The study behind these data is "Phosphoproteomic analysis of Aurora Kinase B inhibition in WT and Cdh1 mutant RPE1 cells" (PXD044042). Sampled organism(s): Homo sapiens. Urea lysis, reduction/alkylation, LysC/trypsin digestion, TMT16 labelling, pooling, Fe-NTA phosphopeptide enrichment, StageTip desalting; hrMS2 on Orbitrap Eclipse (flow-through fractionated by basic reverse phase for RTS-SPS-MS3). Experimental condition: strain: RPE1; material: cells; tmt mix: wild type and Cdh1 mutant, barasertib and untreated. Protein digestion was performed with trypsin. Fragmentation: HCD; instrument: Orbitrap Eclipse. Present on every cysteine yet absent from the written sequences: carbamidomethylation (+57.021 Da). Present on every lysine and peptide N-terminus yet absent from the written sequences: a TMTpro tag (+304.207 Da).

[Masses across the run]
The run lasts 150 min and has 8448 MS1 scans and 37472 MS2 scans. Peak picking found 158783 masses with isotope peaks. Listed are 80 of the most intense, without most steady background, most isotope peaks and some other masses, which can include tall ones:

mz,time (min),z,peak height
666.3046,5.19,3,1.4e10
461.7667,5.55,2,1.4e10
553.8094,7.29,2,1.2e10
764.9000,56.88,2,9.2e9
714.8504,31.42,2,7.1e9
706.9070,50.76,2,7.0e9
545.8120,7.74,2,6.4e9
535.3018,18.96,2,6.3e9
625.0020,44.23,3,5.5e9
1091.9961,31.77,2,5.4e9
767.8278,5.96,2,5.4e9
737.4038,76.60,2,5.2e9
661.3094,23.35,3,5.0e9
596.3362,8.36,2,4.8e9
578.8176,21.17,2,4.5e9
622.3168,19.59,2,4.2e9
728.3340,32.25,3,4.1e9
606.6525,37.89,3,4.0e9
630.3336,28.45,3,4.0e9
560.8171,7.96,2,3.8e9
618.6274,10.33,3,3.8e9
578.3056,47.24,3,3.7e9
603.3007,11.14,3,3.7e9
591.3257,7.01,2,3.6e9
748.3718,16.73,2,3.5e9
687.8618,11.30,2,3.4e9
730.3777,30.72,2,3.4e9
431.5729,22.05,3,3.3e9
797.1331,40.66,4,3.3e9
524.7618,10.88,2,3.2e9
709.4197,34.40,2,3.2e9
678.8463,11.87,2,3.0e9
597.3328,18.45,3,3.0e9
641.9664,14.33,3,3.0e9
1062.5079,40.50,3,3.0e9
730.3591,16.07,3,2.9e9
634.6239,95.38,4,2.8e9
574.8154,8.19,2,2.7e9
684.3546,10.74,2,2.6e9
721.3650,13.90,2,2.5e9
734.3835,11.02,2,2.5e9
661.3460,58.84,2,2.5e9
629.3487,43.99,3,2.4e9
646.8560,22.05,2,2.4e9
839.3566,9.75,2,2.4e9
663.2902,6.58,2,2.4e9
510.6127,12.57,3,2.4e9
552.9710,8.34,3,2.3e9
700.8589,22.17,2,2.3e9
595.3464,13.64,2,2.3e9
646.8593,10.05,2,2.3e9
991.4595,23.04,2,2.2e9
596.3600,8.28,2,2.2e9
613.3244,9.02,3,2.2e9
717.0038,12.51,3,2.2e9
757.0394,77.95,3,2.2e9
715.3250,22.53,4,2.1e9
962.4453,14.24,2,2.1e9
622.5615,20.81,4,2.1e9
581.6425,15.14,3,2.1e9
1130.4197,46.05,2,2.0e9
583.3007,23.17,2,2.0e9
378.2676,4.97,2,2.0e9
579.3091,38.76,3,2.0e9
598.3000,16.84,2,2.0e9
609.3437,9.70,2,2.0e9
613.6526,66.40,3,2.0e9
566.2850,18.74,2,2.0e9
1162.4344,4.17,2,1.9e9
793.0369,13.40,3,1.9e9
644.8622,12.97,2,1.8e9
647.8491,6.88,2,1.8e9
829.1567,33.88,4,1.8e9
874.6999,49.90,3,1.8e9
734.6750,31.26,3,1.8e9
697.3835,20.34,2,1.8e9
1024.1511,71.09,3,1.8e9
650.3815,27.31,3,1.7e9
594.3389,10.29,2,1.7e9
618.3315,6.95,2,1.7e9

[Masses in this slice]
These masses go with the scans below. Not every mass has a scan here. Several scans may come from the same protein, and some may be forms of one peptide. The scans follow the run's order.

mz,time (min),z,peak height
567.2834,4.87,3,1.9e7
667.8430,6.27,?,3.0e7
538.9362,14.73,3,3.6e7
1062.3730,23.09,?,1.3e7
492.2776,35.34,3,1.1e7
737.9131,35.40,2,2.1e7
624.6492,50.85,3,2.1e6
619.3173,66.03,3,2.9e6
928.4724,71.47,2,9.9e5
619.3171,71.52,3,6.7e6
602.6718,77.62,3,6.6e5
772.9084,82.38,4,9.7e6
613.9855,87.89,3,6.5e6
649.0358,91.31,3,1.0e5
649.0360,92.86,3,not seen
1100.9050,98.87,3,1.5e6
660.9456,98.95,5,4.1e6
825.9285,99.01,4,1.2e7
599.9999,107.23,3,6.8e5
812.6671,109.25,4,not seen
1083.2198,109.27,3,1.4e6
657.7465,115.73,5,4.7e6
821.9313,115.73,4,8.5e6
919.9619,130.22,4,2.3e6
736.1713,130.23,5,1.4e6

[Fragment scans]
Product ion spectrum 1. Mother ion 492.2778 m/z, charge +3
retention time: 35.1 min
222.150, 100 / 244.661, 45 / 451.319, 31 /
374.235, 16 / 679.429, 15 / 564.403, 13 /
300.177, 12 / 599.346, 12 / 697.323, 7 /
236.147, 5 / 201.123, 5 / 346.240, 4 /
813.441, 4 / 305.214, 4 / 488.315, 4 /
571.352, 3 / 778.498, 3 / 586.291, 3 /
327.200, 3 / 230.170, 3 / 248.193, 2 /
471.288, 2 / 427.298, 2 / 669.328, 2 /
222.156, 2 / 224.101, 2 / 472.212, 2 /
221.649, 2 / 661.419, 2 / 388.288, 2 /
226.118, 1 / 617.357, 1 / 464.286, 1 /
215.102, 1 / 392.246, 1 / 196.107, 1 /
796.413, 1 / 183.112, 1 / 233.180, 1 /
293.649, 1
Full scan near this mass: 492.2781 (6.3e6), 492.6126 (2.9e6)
Ions assigned: y(1) = 451.319, y(3) = 679.429, y(2) = 564.403, b(3)-98 = 599.346, b(3) = 697.323, b(5)-98 = 813.441, cleaved tag = 305.214, y(4) = 778.498, b(2)-98 = 471.288, a(3) = 669.328, b(1) = 472.212, y(3)-18 = 661.419
Match: S(ph)PQVDIK - secure
Source protein: Protein AHNAK2 (AHNAK2, Q8IVF2)

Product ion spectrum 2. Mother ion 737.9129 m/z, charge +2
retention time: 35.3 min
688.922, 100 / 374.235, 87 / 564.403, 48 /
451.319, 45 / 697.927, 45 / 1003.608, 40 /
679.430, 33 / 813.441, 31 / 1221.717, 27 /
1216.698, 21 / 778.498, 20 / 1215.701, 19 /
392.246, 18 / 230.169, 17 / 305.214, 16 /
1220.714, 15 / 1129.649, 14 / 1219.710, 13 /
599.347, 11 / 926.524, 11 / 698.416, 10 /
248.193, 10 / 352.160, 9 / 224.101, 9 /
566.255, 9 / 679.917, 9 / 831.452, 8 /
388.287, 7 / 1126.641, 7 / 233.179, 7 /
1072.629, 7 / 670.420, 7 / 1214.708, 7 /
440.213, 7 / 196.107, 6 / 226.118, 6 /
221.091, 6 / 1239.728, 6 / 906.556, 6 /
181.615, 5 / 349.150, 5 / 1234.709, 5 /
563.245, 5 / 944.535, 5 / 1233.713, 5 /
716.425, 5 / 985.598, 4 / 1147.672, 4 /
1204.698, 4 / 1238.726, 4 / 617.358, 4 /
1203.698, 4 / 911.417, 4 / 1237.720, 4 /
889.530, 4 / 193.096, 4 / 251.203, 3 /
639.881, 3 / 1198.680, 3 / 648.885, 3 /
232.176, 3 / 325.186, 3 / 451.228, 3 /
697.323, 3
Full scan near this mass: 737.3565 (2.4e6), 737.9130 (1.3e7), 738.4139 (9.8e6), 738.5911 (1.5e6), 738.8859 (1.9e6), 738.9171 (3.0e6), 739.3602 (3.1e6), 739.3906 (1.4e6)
The same neutral mass as scan 1, at another charge and at about the same time. Shared peaks include that scan's b(3), y(1), y(2), y(3) and y(4).
Ions assigned: prec-98^2 = 688.922, y(2) = 564.403, y(1) = 451.319, y(6) = 1003.608, y(3) = 679.430, b(5)-98 = 813.441, y(4) = 778.498, cleaved tag = 305.214, b(3)-98 = 599.347, b(6)-98 = 926.524, b(4)-98 = 698.416, internal-PQVD = 440.213, internal-PQ = 226.118, y(5) = 906.556, y(6)-18 = 985.598, b(5) = 911.417, y(5)-17 = 889.530, internal-PQV = 325.186, b(3) = 697.323
Match: S(ph)PQVDIK - secure
Source protein: Protein AHNAK2 (AHNAK2, Q8IVF2)

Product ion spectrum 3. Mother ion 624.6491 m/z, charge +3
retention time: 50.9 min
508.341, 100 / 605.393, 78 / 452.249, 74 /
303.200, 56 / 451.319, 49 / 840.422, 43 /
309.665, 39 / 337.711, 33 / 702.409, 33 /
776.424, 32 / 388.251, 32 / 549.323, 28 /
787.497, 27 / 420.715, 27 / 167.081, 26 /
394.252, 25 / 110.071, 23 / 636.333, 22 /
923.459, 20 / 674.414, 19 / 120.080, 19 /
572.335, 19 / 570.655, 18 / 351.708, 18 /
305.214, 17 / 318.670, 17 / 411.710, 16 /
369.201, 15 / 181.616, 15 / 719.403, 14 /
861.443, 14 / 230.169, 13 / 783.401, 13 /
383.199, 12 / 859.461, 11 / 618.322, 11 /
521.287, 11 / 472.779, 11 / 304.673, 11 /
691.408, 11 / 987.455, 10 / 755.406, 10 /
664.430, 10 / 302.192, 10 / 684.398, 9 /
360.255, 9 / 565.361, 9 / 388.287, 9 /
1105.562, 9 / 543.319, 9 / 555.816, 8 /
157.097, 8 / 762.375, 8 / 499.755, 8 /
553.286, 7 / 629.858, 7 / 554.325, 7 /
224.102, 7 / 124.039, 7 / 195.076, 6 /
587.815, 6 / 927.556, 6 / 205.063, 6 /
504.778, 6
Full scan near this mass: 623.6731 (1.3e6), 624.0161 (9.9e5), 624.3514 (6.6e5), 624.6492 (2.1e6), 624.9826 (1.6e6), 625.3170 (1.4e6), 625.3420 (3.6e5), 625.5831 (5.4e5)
Ions assigned: y(2) = 508.341, y(3) = 605.393, b(1) = 452.249, y(3)^2 = 303.200, y(1) = 451.319, b(5) = 840.422, y(4)-98^2 = 337.711, b(5)-64 = 776.424, y(5)-98 = 787.497, y(5)-98^2 = 394.252, b(3) = 636.333, b(6)-64 = 923.459, y(4)-98 = 674.414, immonium F = 120.080, b(3)-64 = 572.335, cleaved tag = 305.214, b(4)-64 = 719.403, b(4) = 783.401, b(3)-18 = 618.322, b(6) = 987.455, a(4) = 755.406, internal-GM(ox) = 205.063
Match: M(ox)PSFGM(ox)LS(ph)PGK - secure
Source protein: Protein AHNAK2 (AHNAK2, Q8IVF2)

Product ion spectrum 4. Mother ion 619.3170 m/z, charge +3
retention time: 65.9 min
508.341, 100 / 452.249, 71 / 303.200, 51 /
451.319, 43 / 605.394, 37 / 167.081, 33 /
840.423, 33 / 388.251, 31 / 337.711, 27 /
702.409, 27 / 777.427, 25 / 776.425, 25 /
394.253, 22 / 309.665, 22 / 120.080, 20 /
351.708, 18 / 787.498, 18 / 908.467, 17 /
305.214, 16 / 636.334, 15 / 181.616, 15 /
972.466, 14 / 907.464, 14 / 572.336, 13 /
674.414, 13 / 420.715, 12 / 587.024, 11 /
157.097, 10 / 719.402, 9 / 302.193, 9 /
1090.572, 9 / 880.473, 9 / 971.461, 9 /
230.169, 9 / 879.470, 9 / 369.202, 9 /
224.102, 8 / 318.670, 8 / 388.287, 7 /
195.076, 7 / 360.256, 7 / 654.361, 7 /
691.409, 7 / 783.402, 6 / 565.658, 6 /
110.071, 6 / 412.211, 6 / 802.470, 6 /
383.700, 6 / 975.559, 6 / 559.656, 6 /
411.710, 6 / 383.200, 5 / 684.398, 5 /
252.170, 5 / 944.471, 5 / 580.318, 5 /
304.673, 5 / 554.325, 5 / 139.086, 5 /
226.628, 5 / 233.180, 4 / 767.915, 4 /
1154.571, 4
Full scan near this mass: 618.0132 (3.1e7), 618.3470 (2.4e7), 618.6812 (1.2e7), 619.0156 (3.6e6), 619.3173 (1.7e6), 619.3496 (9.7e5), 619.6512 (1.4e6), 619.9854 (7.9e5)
Against scan 3, this peptide measures about 16.00 Da lighter. Shared peaks include scan 3's b(1), b(3), b(4), b(5), y(1), y(2), y(3) and y(3)^2. Shifted by that mass: that scan's b(6) to 971.461.
Ions assigned: y(2) = 508.341, b(1) = 452.249, y(3)^2 = 303.200, y(1) = 451.319, y(3) = 605.394, b(5) = 840.423, y(4)-98^2 = 337.711, b(5)-64 13C = 777.427, b(5)-64 = 776.425, y(5)-98^2 = 394.253, immonium F = 120.080, y(5)-98 = 787.498, cleaved tag = 305.214, b(3) = 636.334, b(6)-64 = 907.464, b(3)-64 = 572.336, y(4)-98 = 674.414, b(4)-64 = 719.402, b(6) = 971.461, b(4) = 783.402, y(7)-98 = 975.559
Match: M(ox)PSFGMLS(ph)PGK - secure
Source protein: Protein AHNAK2 (AHNAK2, Q8IVF2)

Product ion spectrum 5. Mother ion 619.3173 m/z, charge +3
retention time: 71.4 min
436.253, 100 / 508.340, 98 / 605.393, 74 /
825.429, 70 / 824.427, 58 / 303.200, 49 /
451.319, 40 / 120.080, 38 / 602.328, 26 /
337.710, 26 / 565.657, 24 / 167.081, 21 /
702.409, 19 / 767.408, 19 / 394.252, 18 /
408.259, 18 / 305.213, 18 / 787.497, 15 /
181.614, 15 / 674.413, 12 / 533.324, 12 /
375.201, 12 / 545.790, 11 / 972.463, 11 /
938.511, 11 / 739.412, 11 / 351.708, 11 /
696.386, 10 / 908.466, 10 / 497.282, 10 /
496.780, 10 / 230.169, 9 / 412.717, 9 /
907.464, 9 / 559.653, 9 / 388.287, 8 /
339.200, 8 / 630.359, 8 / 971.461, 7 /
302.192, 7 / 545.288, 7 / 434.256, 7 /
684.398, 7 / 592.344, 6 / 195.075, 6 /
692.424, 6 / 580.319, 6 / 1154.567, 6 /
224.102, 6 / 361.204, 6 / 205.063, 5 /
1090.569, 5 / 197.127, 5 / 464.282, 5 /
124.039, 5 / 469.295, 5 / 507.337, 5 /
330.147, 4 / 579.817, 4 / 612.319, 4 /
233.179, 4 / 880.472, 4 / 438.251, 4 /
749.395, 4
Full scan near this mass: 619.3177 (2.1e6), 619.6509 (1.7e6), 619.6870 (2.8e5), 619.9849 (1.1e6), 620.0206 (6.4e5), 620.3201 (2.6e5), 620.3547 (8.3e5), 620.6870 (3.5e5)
The same precursor as scan 4, but 5 min later. A modification may sit on another residue here, which would move the fragments between the two sites. Recurring here: scan 4's b(6), y(1), y(2), y(3) and y(3)^2.
Ions assigned: b(1) = 436.253, y(2) = 508.340, y(3) = 605.393, b(5) = 824.427, y(3)^2 = 303.200, y(1) = 451.319, immonium F = 120.080, b(3)-18 = 602.328, y(4)-98^2 = 337.710, b(4) = 767.408, y(5)-98^2 = 394.252, a(1) = 408.259, cleaved tag = 305.213, y(5)-98 = 787.497, y(4)-98 = 674.413, a(4) = 739.412, b(6)-64 = 907.464, b(6) = 971.461, a(3) = 592.344, internal-GM(ox) = 205.063, b(4)-18 = 749.395
Match: MPSFGM(ox)LS(ph)PGK - secure
Source protein: Protein AHNAK2 (AHNAK2, Q8IVF2)

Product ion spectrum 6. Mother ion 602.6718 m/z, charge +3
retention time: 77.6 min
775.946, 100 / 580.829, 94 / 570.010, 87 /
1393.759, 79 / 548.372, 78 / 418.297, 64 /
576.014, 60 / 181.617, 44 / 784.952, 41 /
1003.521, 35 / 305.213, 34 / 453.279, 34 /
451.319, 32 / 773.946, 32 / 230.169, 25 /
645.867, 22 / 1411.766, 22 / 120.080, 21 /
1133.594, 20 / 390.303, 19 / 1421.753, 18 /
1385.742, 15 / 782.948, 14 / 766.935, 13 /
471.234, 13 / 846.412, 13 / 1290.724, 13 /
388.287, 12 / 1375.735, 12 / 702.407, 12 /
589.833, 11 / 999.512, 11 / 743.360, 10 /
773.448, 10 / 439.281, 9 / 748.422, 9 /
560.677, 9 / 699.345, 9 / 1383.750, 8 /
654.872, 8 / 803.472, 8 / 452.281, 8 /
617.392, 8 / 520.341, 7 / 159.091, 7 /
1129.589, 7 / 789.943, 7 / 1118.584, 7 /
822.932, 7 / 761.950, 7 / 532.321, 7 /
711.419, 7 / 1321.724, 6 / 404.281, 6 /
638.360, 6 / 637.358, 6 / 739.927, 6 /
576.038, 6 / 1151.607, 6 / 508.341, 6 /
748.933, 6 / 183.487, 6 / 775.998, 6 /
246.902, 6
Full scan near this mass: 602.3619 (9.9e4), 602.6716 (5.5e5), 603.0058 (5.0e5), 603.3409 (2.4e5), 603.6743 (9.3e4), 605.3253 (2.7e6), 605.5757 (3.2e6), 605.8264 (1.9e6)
Ions assigned: b(7)-98^2 = 580.829, prec-98^3 = 570.010, y(2) = 548.372, b(1) = 418.297, cleaved tag = 305.213, b(5)^2 = 453.279, y(1) = 451.319, y(8)-98^2 = 645.867, immonium F = 120.080, a(1) = 390.303, y(8)-98 = 1290.724, y(4)-98 = 803.472, y(3)-98 = 617.392, immonium W = 159.091
Match: LPSFRWS(ph)PK - probable
Source protein: Protein AHNAK2 (AHNAK2, Q8IVF2)

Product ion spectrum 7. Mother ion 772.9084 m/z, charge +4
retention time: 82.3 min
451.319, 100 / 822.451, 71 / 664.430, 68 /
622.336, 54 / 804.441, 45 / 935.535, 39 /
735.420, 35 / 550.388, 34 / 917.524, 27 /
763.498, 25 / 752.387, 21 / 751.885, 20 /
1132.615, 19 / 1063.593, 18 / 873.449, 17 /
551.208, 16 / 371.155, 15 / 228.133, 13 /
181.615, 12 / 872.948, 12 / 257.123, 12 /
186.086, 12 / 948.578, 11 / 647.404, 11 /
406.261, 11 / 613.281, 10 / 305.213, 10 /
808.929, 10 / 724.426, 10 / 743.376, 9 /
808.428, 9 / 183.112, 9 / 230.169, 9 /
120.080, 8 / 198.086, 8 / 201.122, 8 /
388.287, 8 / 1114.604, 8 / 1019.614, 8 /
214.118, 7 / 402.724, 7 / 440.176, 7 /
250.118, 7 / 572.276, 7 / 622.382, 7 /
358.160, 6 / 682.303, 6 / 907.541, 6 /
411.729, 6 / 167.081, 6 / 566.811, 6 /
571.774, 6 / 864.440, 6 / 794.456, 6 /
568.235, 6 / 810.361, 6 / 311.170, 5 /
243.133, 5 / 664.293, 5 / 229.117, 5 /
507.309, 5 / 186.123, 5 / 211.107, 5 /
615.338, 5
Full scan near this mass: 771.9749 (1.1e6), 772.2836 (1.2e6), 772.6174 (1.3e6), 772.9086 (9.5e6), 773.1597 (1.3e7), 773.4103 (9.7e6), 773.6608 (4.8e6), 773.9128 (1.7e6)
Ions assigned: y(1) = 451.319, b(5) = 822.451, y(3) = 664.430, b(3) = 622.336, b(5)-18 = 804.441, b(6) = 935.535, b(4) = 735.420, y(2) = 550.388, b(6)-18 = 917.524, y(4) = 763.498, b(8)-98 = 1132.615, b(7) = 1063.593, internal-PSAD = 371.155, internal-VQ = 228.133, internal-QAG = 257.123, internal-GQ = 186.086, y(6) = 948.578, y(3)-17 = 647.404, b(1) = 406.261, internal-PSADLE = 613.281, cleaved tag = 305.213, internal-LS-18 = 183.112, internal-LS = 201.122, y(7) = 1019.614, internal-VN = 214.118, internal-DLE = 358.160, a(6) = 907.541, a(5) = 794.456, internal-LE = 243.133, internal-DL = 229.117, b(2) = 507.309, internal-VN-28 = 186.123
Match: TTDLSIQS(ph)PSADLEVQAGQVNVK - secure
Source protein: Protein AHNAK2 (AHNAK2, Q8IVF2)

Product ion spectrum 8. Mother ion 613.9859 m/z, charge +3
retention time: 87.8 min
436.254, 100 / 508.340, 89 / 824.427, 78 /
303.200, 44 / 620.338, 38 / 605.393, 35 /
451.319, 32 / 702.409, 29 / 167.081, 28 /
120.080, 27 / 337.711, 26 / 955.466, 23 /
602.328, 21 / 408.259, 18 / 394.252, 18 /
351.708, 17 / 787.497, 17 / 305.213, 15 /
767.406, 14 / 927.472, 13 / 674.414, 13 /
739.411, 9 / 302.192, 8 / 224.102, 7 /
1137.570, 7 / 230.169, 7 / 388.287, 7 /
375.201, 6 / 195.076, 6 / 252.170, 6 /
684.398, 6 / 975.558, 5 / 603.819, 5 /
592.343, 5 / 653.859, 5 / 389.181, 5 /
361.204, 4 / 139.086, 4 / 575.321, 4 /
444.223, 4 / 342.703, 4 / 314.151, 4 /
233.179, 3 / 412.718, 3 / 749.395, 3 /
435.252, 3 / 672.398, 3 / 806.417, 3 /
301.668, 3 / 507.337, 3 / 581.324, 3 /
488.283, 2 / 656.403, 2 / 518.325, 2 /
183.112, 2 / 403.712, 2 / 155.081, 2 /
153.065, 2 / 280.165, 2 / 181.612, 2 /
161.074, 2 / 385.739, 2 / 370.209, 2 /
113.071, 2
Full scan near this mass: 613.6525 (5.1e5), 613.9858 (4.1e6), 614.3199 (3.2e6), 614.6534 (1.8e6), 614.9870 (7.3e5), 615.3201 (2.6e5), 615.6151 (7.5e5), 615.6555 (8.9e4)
Relative to scan 4, the neutral mass is about 15.99 Da lighter. Shared peaks include scan 4's y(1), y(2), y(3) and y(3)^2. Shifted by that mass: scan 4's b(1) to 436.254, b(3) to 620.338, b(4) to 767.406, b(5) to 824.427, b(6) to 955.466.
Ions assigned: b(1) = 436.254, y(2) = 508.340, b(5) = 824.427, y(3)^2 = 303.200, b(3) = 620.338, y(3) = 605.393, y(1) = 451.319, immonium F = 120.080, y(4)-98^2 = 337.711, b(6) = 955.466, b(3)-18 = 602.328, a(1) = 408.259, y(5)-98^2 = 394.252, y(5)-98 = 787.497, cleaved tag = 305.213, b(4) = 767.406, a(6) = 927.472, y(4)-98 = 674.414, a(4) = 739.411, b(8)-98 = 1137.570, y(7)-98 = 975.558, a(3) = 592.343, y(10)-98^2 = 653.859, internal-PSFG = 389.181, b(4)-18 = 749.395, b(5)-18 = 806.417, prec-98^3 = 581.324, y(7)-98^2 = 488.283, internal-PG = 155.081
Match: MPSFGMLS(ph)PGK - secure
Source protein: Protein AHNAK2 (AHNAK2, Q8IVF2)

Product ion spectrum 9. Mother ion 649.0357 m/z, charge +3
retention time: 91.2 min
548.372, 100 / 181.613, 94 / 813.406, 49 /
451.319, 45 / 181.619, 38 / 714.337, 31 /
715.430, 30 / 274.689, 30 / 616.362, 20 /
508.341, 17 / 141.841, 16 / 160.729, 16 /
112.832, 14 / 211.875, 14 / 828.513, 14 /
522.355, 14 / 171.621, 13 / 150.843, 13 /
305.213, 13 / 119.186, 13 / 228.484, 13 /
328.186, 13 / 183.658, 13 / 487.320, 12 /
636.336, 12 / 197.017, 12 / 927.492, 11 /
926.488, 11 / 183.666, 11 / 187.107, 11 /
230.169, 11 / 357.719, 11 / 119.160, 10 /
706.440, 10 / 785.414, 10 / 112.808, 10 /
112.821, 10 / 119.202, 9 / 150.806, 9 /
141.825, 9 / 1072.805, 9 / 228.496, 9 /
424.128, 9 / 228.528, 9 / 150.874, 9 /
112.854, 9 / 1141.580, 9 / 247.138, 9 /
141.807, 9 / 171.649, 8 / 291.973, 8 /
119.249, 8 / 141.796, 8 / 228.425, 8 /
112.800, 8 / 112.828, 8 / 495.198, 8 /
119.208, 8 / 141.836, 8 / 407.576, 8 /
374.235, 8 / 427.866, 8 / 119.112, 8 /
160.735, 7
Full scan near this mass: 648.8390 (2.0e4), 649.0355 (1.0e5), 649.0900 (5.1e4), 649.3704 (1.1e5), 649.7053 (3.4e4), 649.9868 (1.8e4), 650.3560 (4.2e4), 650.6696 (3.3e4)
Ions assigned: y(2) = 548.372, b(4) = 813.406, y(1) = 451.319, b(3) = 714.337, b(4)-98 = 715.430, y(2)^2 = 274.689, b(3)-98 = 616.362, b(5)-98 = 828.513, cleaved tag = 305.213, internal-LVD = 328.186, b(2)-98 = 487.320, b(5) 13C = 927.492, b(5) = 926.488, y(4) = 706.440, a(4) = 785.414
Match: S(ph)IEVLVDVSAPK - secure
Source protein: Protein AHNAK2 (AHNAK2, Q8IVF2)

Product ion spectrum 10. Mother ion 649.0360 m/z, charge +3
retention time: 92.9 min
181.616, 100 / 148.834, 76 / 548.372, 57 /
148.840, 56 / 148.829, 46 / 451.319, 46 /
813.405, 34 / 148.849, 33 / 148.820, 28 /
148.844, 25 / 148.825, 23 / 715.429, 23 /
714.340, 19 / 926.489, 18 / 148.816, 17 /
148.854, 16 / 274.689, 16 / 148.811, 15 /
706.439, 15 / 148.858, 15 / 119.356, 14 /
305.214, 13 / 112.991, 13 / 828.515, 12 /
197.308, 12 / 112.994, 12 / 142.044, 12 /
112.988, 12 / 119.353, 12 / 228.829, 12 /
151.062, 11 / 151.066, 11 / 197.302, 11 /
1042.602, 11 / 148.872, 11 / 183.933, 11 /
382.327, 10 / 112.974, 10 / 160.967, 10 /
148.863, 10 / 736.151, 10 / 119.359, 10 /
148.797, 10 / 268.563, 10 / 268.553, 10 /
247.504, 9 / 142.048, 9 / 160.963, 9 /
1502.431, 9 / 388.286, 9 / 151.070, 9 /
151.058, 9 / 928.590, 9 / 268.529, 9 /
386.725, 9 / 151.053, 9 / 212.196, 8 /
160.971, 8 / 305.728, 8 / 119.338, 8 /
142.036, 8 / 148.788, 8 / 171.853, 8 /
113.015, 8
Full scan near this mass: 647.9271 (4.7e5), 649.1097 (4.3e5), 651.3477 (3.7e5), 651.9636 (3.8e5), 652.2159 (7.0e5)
The same precursor as scan 9, but 2 min later. Recurring here: that scan's b(3), b(4), b(5), y(1), y(2), y(2)^2 and y(4).
Ions assigned: y(2) = 548.372, y(1) = 451.319, b(4) = 813.405, b(4)-98 = 715.429, b(3) = 714.340, b(5) = 926.489, y(2)^2 = 274.689, y(4) = 706.439, cleaved tag = 305.214, b(5)-98 = 828.515, b(7)-98 = 1042.602
Match: S(ph)IEVLVDVSAPK - secure
Source protein: Protein AHNAK2 (AHNAK2, Q8IVF2)

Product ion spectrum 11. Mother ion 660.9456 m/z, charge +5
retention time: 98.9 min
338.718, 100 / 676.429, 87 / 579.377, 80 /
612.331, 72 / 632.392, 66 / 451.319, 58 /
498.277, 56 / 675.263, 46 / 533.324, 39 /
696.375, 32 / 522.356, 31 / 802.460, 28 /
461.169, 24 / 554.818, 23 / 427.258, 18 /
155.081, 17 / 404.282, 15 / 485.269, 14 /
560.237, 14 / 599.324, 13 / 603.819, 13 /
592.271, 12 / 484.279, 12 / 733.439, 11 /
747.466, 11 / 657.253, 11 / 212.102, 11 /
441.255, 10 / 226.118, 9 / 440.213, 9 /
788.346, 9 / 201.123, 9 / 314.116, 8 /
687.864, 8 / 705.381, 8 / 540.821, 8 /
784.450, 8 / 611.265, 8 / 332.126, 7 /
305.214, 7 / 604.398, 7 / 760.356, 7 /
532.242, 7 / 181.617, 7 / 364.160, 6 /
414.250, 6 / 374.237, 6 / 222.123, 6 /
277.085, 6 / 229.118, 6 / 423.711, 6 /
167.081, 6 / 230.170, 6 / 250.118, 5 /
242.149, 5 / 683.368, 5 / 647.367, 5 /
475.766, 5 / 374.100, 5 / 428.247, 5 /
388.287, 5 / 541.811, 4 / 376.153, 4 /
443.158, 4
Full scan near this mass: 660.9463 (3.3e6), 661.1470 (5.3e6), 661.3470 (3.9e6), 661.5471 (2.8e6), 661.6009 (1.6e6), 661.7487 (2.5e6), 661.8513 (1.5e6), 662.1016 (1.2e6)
Ions assigned: y(4)^2 = 338.718, y(4) = 676.429, y(3) = 579.377, b(3) = 632.392, y(1) = 451.319, internal-PSM(ox)EVD = 675.263, b(2) = 533.324, y(2) = 522.356, b(5)-98 = 802.460, internal-PSM(ox)E = 461.169, internal-PG = 155.081, b(1) = 404.282, internal-PSM(ox)EV = 560.237, b(4) = 733.439, y(5) = 747.466, internal-PN = 212.102, internal-APG = 226.118, internal-PNLD = 440.213, internal-VT = 201.123, internal-PSM(ox)-18 = 314.116, internal-PSM(ox) = 332.126, cleaved tag = 305.214, a(3) = 604.398, y(5)^2 = 374.237, internal-M(ox)E = 277.085, internal-EV = 229.118, internal-IQ = 242.149, internal-M(ox)EV = 376.153
Match: VEVTS(ph)PNLDVSLPSM(ox)EVDIQAPGAK - probable
Source protein: Protein AHNAK2 (AHNAK2, Q8IVF2)

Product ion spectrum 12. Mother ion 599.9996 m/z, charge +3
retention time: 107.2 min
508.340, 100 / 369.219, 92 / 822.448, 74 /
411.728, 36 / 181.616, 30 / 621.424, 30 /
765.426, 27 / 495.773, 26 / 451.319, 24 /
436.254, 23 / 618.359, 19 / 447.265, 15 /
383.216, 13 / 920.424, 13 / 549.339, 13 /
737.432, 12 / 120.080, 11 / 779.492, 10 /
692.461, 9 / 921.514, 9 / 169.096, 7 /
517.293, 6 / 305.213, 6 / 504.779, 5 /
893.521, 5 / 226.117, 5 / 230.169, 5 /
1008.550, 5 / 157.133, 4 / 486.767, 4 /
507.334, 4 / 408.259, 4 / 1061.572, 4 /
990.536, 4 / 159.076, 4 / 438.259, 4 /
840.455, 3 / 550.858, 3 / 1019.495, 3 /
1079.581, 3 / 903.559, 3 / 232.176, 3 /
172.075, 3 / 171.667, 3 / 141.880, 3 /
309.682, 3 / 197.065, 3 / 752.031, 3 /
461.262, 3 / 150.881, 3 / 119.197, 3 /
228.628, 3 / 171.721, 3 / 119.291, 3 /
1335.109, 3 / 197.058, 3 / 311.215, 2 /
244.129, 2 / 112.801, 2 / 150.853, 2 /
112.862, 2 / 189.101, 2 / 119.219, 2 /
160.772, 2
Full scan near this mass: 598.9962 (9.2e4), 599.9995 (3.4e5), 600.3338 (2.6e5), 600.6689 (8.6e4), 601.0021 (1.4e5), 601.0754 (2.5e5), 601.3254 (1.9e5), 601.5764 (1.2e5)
Ions assigned: y(2) = 508.340, b(5)-98 = 822.448, y(3) = 621.424, b(4)-98 = 765.426, y(1) = 451.319, b(1) = 436.254, b(3)-98 = 618.359, b(5) = 920.424, b(2) = 549.339, immonium F = 120.080, y(5) = 779.492, y(4) = 692.461, b(6)-98 = 921.514, cleaved tag = 305.213, internal-GVS-18 = 226.117, b(7)-98 = 1008.550, a(1) = 408.259, internal-SA = 159.076, b(6) = 1019.495, b(8)-98 = 1079.581, y(3)^2 = 311.215, internal-GVS = 244.129
Match: MLS(ph)FGVSALGK - secure
Source protein: Protein AHNAK2 (AHNAK2, Q8IVF2)

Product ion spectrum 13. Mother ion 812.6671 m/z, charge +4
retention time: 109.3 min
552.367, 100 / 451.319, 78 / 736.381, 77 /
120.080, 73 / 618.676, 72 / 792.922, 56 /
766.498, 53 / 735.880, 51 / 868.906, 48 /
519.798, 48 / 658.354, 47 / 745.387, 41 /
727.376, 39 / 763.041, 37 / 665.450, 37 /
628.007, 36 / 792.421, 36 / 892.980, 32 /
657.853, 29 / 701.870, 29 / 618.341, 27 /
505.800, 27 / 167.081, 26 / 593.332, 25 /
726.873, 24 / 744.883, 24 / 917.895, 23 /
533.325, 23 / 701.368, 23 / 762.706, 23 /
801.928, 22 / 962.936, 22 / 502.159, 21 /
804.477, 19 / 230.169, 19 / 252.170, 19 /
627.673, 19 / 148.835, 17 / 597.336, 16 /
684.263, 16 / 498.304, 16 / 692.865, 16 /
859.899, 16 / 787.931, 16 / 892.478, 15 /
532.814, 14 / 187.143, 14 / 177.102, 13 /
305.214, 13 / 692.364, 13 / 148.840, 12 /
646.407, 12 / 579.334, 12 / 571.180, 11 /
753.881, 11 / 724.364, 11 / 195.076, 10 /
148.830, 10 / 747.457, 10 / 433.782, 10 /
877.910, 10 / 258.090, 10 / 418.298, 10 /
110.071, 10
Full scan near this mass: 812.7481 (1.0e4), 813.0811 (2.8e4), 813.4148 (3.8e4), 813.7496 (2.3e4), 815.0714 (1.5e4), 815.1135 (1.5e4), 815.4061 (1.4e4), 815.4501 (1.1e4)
Ions assigned: y(2) = 552.367, y(1) = 451.319, b(11)-98^2 13C = 736.381, immonium F = 120.080, b(12)-98^2 13C = 792.922, y(4) = 766.498, b(11)-98^2 = 735.880, b(7)^2 = 519.798, b(9)^2 13C = 658.354, y(10)^2 = 727.376, y(3) = 665.450, b(12)-98^2 = 792.421, b(9)^2 = 657.853, b(10)^2 13C = 701.870, b(8)^2 = 593.332, b(2) = 533.325, b(10)^2 = 701.368, internal-PCED = 502.159, b(5) = 804.477, b(10)-18^2 13C = 692.865, b(14)-98^2 = 892.478, cleaved tag = 305.214, b(10)-18^2 = 692.364, b(3) = 646.407, b(4) = 747.457, internal-PC = 258.090, b(1) = 418.298, immonium H = 110.071
Match: LDLTGPHFESS(ph)ILSPCEDVTLTK - uncertain / LDLTGPHFES(ph)SILSPCEDVTLTK - uncertain
Positional isomers that this scan does not fully resolve.
Source protein: Protein AHNAK2 (AHNAK2, Q8IVF2)

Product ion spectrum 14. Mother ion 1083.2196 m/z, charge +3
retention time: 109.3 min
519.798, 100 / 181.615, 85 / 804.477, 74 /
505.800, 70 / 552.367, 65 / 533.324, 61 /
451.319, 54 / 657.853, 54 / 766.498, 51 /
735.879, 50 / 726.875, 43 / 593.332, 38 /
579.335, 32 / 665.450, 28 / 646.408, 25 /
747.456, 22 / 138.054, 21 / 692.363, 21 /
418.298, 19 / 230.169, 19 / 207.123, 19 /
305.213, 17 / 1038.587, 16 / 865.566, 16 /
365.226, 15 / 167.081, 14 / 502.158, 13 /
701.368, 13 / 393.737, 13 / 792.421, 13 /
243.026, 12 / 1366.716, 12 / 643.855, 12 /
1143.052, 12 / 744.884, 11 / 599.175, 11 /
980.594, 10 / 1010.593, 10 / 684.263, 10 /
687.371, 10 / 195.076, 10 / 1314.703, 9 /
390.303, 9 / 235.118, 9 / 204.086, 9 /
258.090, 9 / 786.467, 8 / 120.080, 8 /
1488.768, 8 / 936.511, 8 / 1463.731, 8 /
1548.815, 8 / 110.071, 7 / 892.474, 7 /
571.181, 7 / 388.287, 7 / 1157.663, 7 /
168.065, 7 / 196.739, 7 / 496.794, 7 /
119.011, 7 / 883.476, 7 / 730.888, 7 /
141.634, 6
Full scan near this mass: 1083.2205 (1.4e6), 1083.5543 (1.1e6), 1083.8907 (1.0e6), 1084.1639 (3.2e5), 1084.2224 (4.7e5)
Ions assigned: b(7)^2 = 519.798, b(5) = 804.477, y(2) = 552.367, b(2) = 533.324, y(1) = 451.319, b(9)^2 = 657.853, y(4) = 766.498, b(11)-18^2 = 735.879, b(8)^2 = 593.332, y(3) = 665.450, b(3) = 646.408, b(4) = 747.456, b(10)-18^2 = 692.363, b(1) = 418.298, internal-PH-28 = 207.123, cleaved tag = 305.213, b(7) = 1038.587, y(5) = 865.566, internal-PCED = 502.158, b(10)^2 = 701.368, b(12)-18^2 = 792.421, y(9) = 1366.716, b(18)-98^2 = 1143.052, b(11)^2 = 744.884, y(6) = 980.594, a(7) = 1010.593, b(9) = 1314.703, a(1) = 390.303, internal-PH = 235.118, internal-PC = 258.090, b(5)-18 = 786.467, immonium F = 120.080, b(11) = 1488.768, y(11)-98 = 1548.815, immonium H = 110.071, b(14)-98^2 = 892.474
Match: LDLTGPHFESSILS(ph)PCEDVTLTK - uncertain / LDLTGPHFESS(ph)ILSPCEDVTLTK - outside chance / LDLTGPHFES(ph)SILSPCEDVTLTK - outside chance
Positional isomers that this scan does not fully resolve.
Source protein: Protein AHNAK2 (AHNAK2, Q8IVF2)

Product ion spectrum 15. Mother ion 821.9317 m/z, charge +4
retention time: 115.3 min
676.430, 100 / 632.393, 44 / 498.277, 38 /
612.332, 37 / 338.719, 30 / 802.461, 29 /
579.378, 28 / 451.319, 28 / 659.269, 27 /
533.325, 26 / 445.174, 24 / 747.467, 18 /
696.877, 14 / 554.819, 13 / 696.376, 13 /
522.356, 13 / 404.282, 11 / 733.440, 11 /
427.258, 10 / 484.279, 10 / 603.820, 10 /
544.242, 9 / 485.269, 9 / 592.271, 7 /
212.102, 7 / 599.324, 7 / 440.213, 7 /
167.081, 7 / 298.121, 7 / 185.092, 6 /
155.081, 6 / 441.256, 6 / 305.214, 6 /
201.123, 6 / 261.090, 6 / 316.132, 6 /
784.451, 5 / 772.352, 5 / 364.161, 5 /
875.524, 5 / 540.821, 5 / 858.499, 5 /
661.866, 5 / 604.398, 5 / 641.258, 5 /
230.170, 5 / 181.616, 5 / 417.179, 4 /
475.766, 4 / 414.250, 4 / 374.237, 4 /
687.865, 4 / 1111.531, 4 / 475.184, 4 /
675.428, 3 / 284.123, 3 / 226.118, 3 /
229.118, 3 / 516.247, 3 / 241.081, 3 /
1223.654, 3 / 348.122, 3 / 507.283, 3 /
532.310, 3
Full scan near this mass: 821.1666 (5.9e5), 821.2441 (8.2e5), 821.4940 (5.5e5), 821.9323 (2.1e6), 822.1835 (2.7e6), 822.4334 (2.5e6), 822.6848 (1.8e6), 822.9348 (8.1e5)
Relative to scan 11, this peptide measures about 15.99 Da lighter. Recurring here: that scan's b(4), y(1), y(2), y(3), y(4), y(4)^2, y(5) and y(5)^2.
Ions assigned: y(4) = 676.430, b(3) = 632.393, y(4)^2 = 338.719, b(5)-98 = 802.461, y(3) = 579.378, y(1) = 451.319, internal-PSMEVD = 659.269, b(2) = 533.325, internal-PSME = 445.174, y(5) = 747.467, y(2) = 522.356, b(1) = 404.282, b(4) = 733.440, internal-PSMEV = 544.242, internal-PN = 212.102, internal-PNLD = 440.213, internal-PS-18 = 167.081, internal-PSM-18 = 298.121, internal-PS = 185.092, internal-PG = 155.081, cleaved tag = 305.214, internal-VT = 201.123, internal-ME = 261.090, internal-PSM = 316.132, y(6) = 875.524, y(6)-17 = 858.499, a(3) = 604.398, y(5)^2 = 374.237, b(7) = 1111.531, internal-MEVD = 475.184, internal-APG = 226.118, internal-EV = 229.118, internal-SME = 348.122
Match: VEVTS(ph)PNLDVSLPSMEVDIQAPGAK - secure
Source protein: Protein AHNAK2 (AHNAK2, Q8IVF2)

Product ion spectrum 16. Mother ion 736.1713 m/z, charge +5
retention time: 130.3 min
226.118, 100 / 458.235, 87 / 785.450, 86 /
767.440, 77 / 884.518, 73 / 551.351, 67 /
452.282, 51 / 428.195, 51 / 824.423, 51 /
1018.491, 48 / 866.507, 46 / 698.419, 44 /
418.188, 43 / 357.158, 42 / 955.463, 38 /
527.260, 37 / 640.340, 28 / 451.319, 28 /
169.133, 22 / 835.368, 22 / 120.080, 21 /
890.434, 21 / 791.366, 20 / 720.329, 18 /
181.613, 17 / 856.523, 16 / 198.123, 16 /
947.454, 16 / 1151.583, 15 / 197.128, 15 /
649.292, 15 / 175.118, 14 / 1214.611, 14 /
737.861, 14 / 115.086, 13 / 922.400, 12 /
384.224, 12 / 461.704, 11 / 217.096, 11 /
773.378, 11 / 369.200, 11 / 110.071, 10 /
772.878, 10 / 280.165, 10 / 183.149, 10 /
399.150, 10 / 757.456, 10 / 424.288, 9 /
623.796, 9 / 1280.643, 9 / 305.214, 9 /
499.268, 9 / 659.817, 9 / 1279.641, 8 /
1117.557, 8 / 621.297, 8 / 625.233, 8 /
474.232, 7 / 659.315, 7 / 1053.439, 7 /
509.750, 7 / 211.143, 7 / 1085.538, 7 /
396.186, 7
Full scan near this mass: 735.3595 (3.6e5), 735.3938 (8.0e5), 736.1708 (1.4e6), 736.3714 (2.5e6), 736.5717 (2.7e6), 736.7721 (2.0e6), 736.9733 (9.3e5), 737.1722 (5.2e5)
Ions assigned: internal-PQ = 226.118, y(4) = 458.235, b(4) = 785.450, b(4)-18 = 767.440, b(5) = 884.518, b(2) = 551.351, b(1) = 452.282, internal-PQMA = 428.195, y(8)-98 = 824.423, b(5)-18 = 866.507, b(3) = 698.419, y(7)^2 = 418.188, internal-PQM = 357.158, y(9)-98 = 955.463, y(5)-98 = 527.260, y(6)-98 = 640.340, internal-VP-28 = 169.133, y(7) = 835.368, immonium F = 120.080, a(5) = 856.523, internal-PQ-28 = 198.123, y(11)-98 = 1151.583, internal-VP = 197.128, internal-PEGDLH = 649.292, y(1) = 175.118, y(8) = 922.400, y(8)^2 = 461.704, y(7)-98^2 = 369.200, immonium H = 110.071, internal-PL-28 = 183.149, internal-PEGD = 399.150, a(4) = 757.456, a(1) = 424.288, y(13)-98 13C = 1280.643, cleaved tag = 305.214, y(13)-98 = 1279.641, y(5) = 625.233, y(9) = 1053.439, internal-PL = 211.143
Match: FVFSVPQMAVPEGDLHAAVGAPVMSPLS(ph)PGER - probable
Source protein: Protein AHNAK2 (AHNAK2, Q8IVF2)

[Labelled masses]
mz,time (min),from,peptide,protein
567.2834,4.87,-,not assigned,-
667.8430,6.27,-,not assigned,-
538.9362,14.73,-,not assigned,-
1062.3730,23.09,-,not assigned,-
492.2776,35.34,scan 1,S(ph)PQVDIK,AHNAK2
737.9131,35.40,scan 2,S(ph)PQVDIK,AHNAK2
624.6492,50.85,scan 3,M(ox)PSFGM(ox)LS(ph)PGK,AHNAK2
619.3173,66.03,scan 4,M(ox)PSFGMLS(ph)PGK,AHNAK2
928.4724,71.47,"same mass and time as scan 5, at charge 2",MPSFGM(ox)LS(ph)PGK,AHNAK2
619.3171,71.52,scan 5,MPSFGM(ox)LS(ph)PGK,AHNAK2
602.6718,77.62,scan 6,LPSFRWS(ph)PK,AHNAK2
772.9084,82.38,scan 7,TTDLSIQS(ph)PSADLEVQAGQVNVK,AHNAK2
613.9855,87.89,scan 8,MPSFGMLS(ph)PGK,AHNAK2
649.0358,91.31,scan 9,S(ph)IEVLVDVSAPK,AHNAK2
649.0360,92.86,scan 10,S(ph)IEVLVDVSAPK,AHNAK2
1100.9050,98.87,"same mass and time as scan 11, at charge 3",VEVTS(ph)PNLDVSLPSM(ox)EVDIQAPGAK,AHNAK2
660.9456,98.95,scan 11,VEVTS(ph)PNLDVSLPSM(ox)EVDIQAPGAK,AHNAK2
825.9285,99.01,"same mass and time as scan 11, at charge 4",VEVTS(ph)PNLDVSLPSM(ox)EVDIQAPGAK,AHNAK2
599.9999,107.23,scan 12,MLS(ph)FGVSALGK,AHNAK2
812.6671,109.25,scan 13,LDLTGPHFESS(ph)ILSPCEDVTLTK (site uncertain),AHNAK2
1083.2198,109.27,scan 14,LDLTGPHFESSILS(ph)PCEDVTLTK (site uncertain),AHNAK2
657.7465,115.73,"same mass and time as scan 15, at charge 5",VEVTS(ph)PNLDVSLPSMEVDIQAPGAK,AHNAK2
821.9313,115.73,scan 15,VEVTS(ph)PNLDVSLPSMEVDIQAPGAK,AHNAK2
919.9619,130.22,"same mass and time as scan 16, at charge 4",FVFSVPQMAVPEGDLHAAVGAPVMSPLS(ph)PGER,AHNAK2
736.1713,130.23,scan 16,FVFSVPQMAVPEGDLHAAVGAPVMSPLS(ph)PGER,AHNAK2

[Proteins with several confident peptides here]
- Scans 1, 2, 3, 4, 5, 6, 7, 8, 9, 10, 11, 12, 13, 14, 15 and 16: 9 peptides of Protein AHNAK2 (AHNAK2, Q8IVF2). These scans cover residues 1703-1725, 2325-2335, 3161-3172, 3408-3414, 4415-4439, 4470-4480, 4772-4794, 4870-4901 and 4960-4968 of its 5795 residues.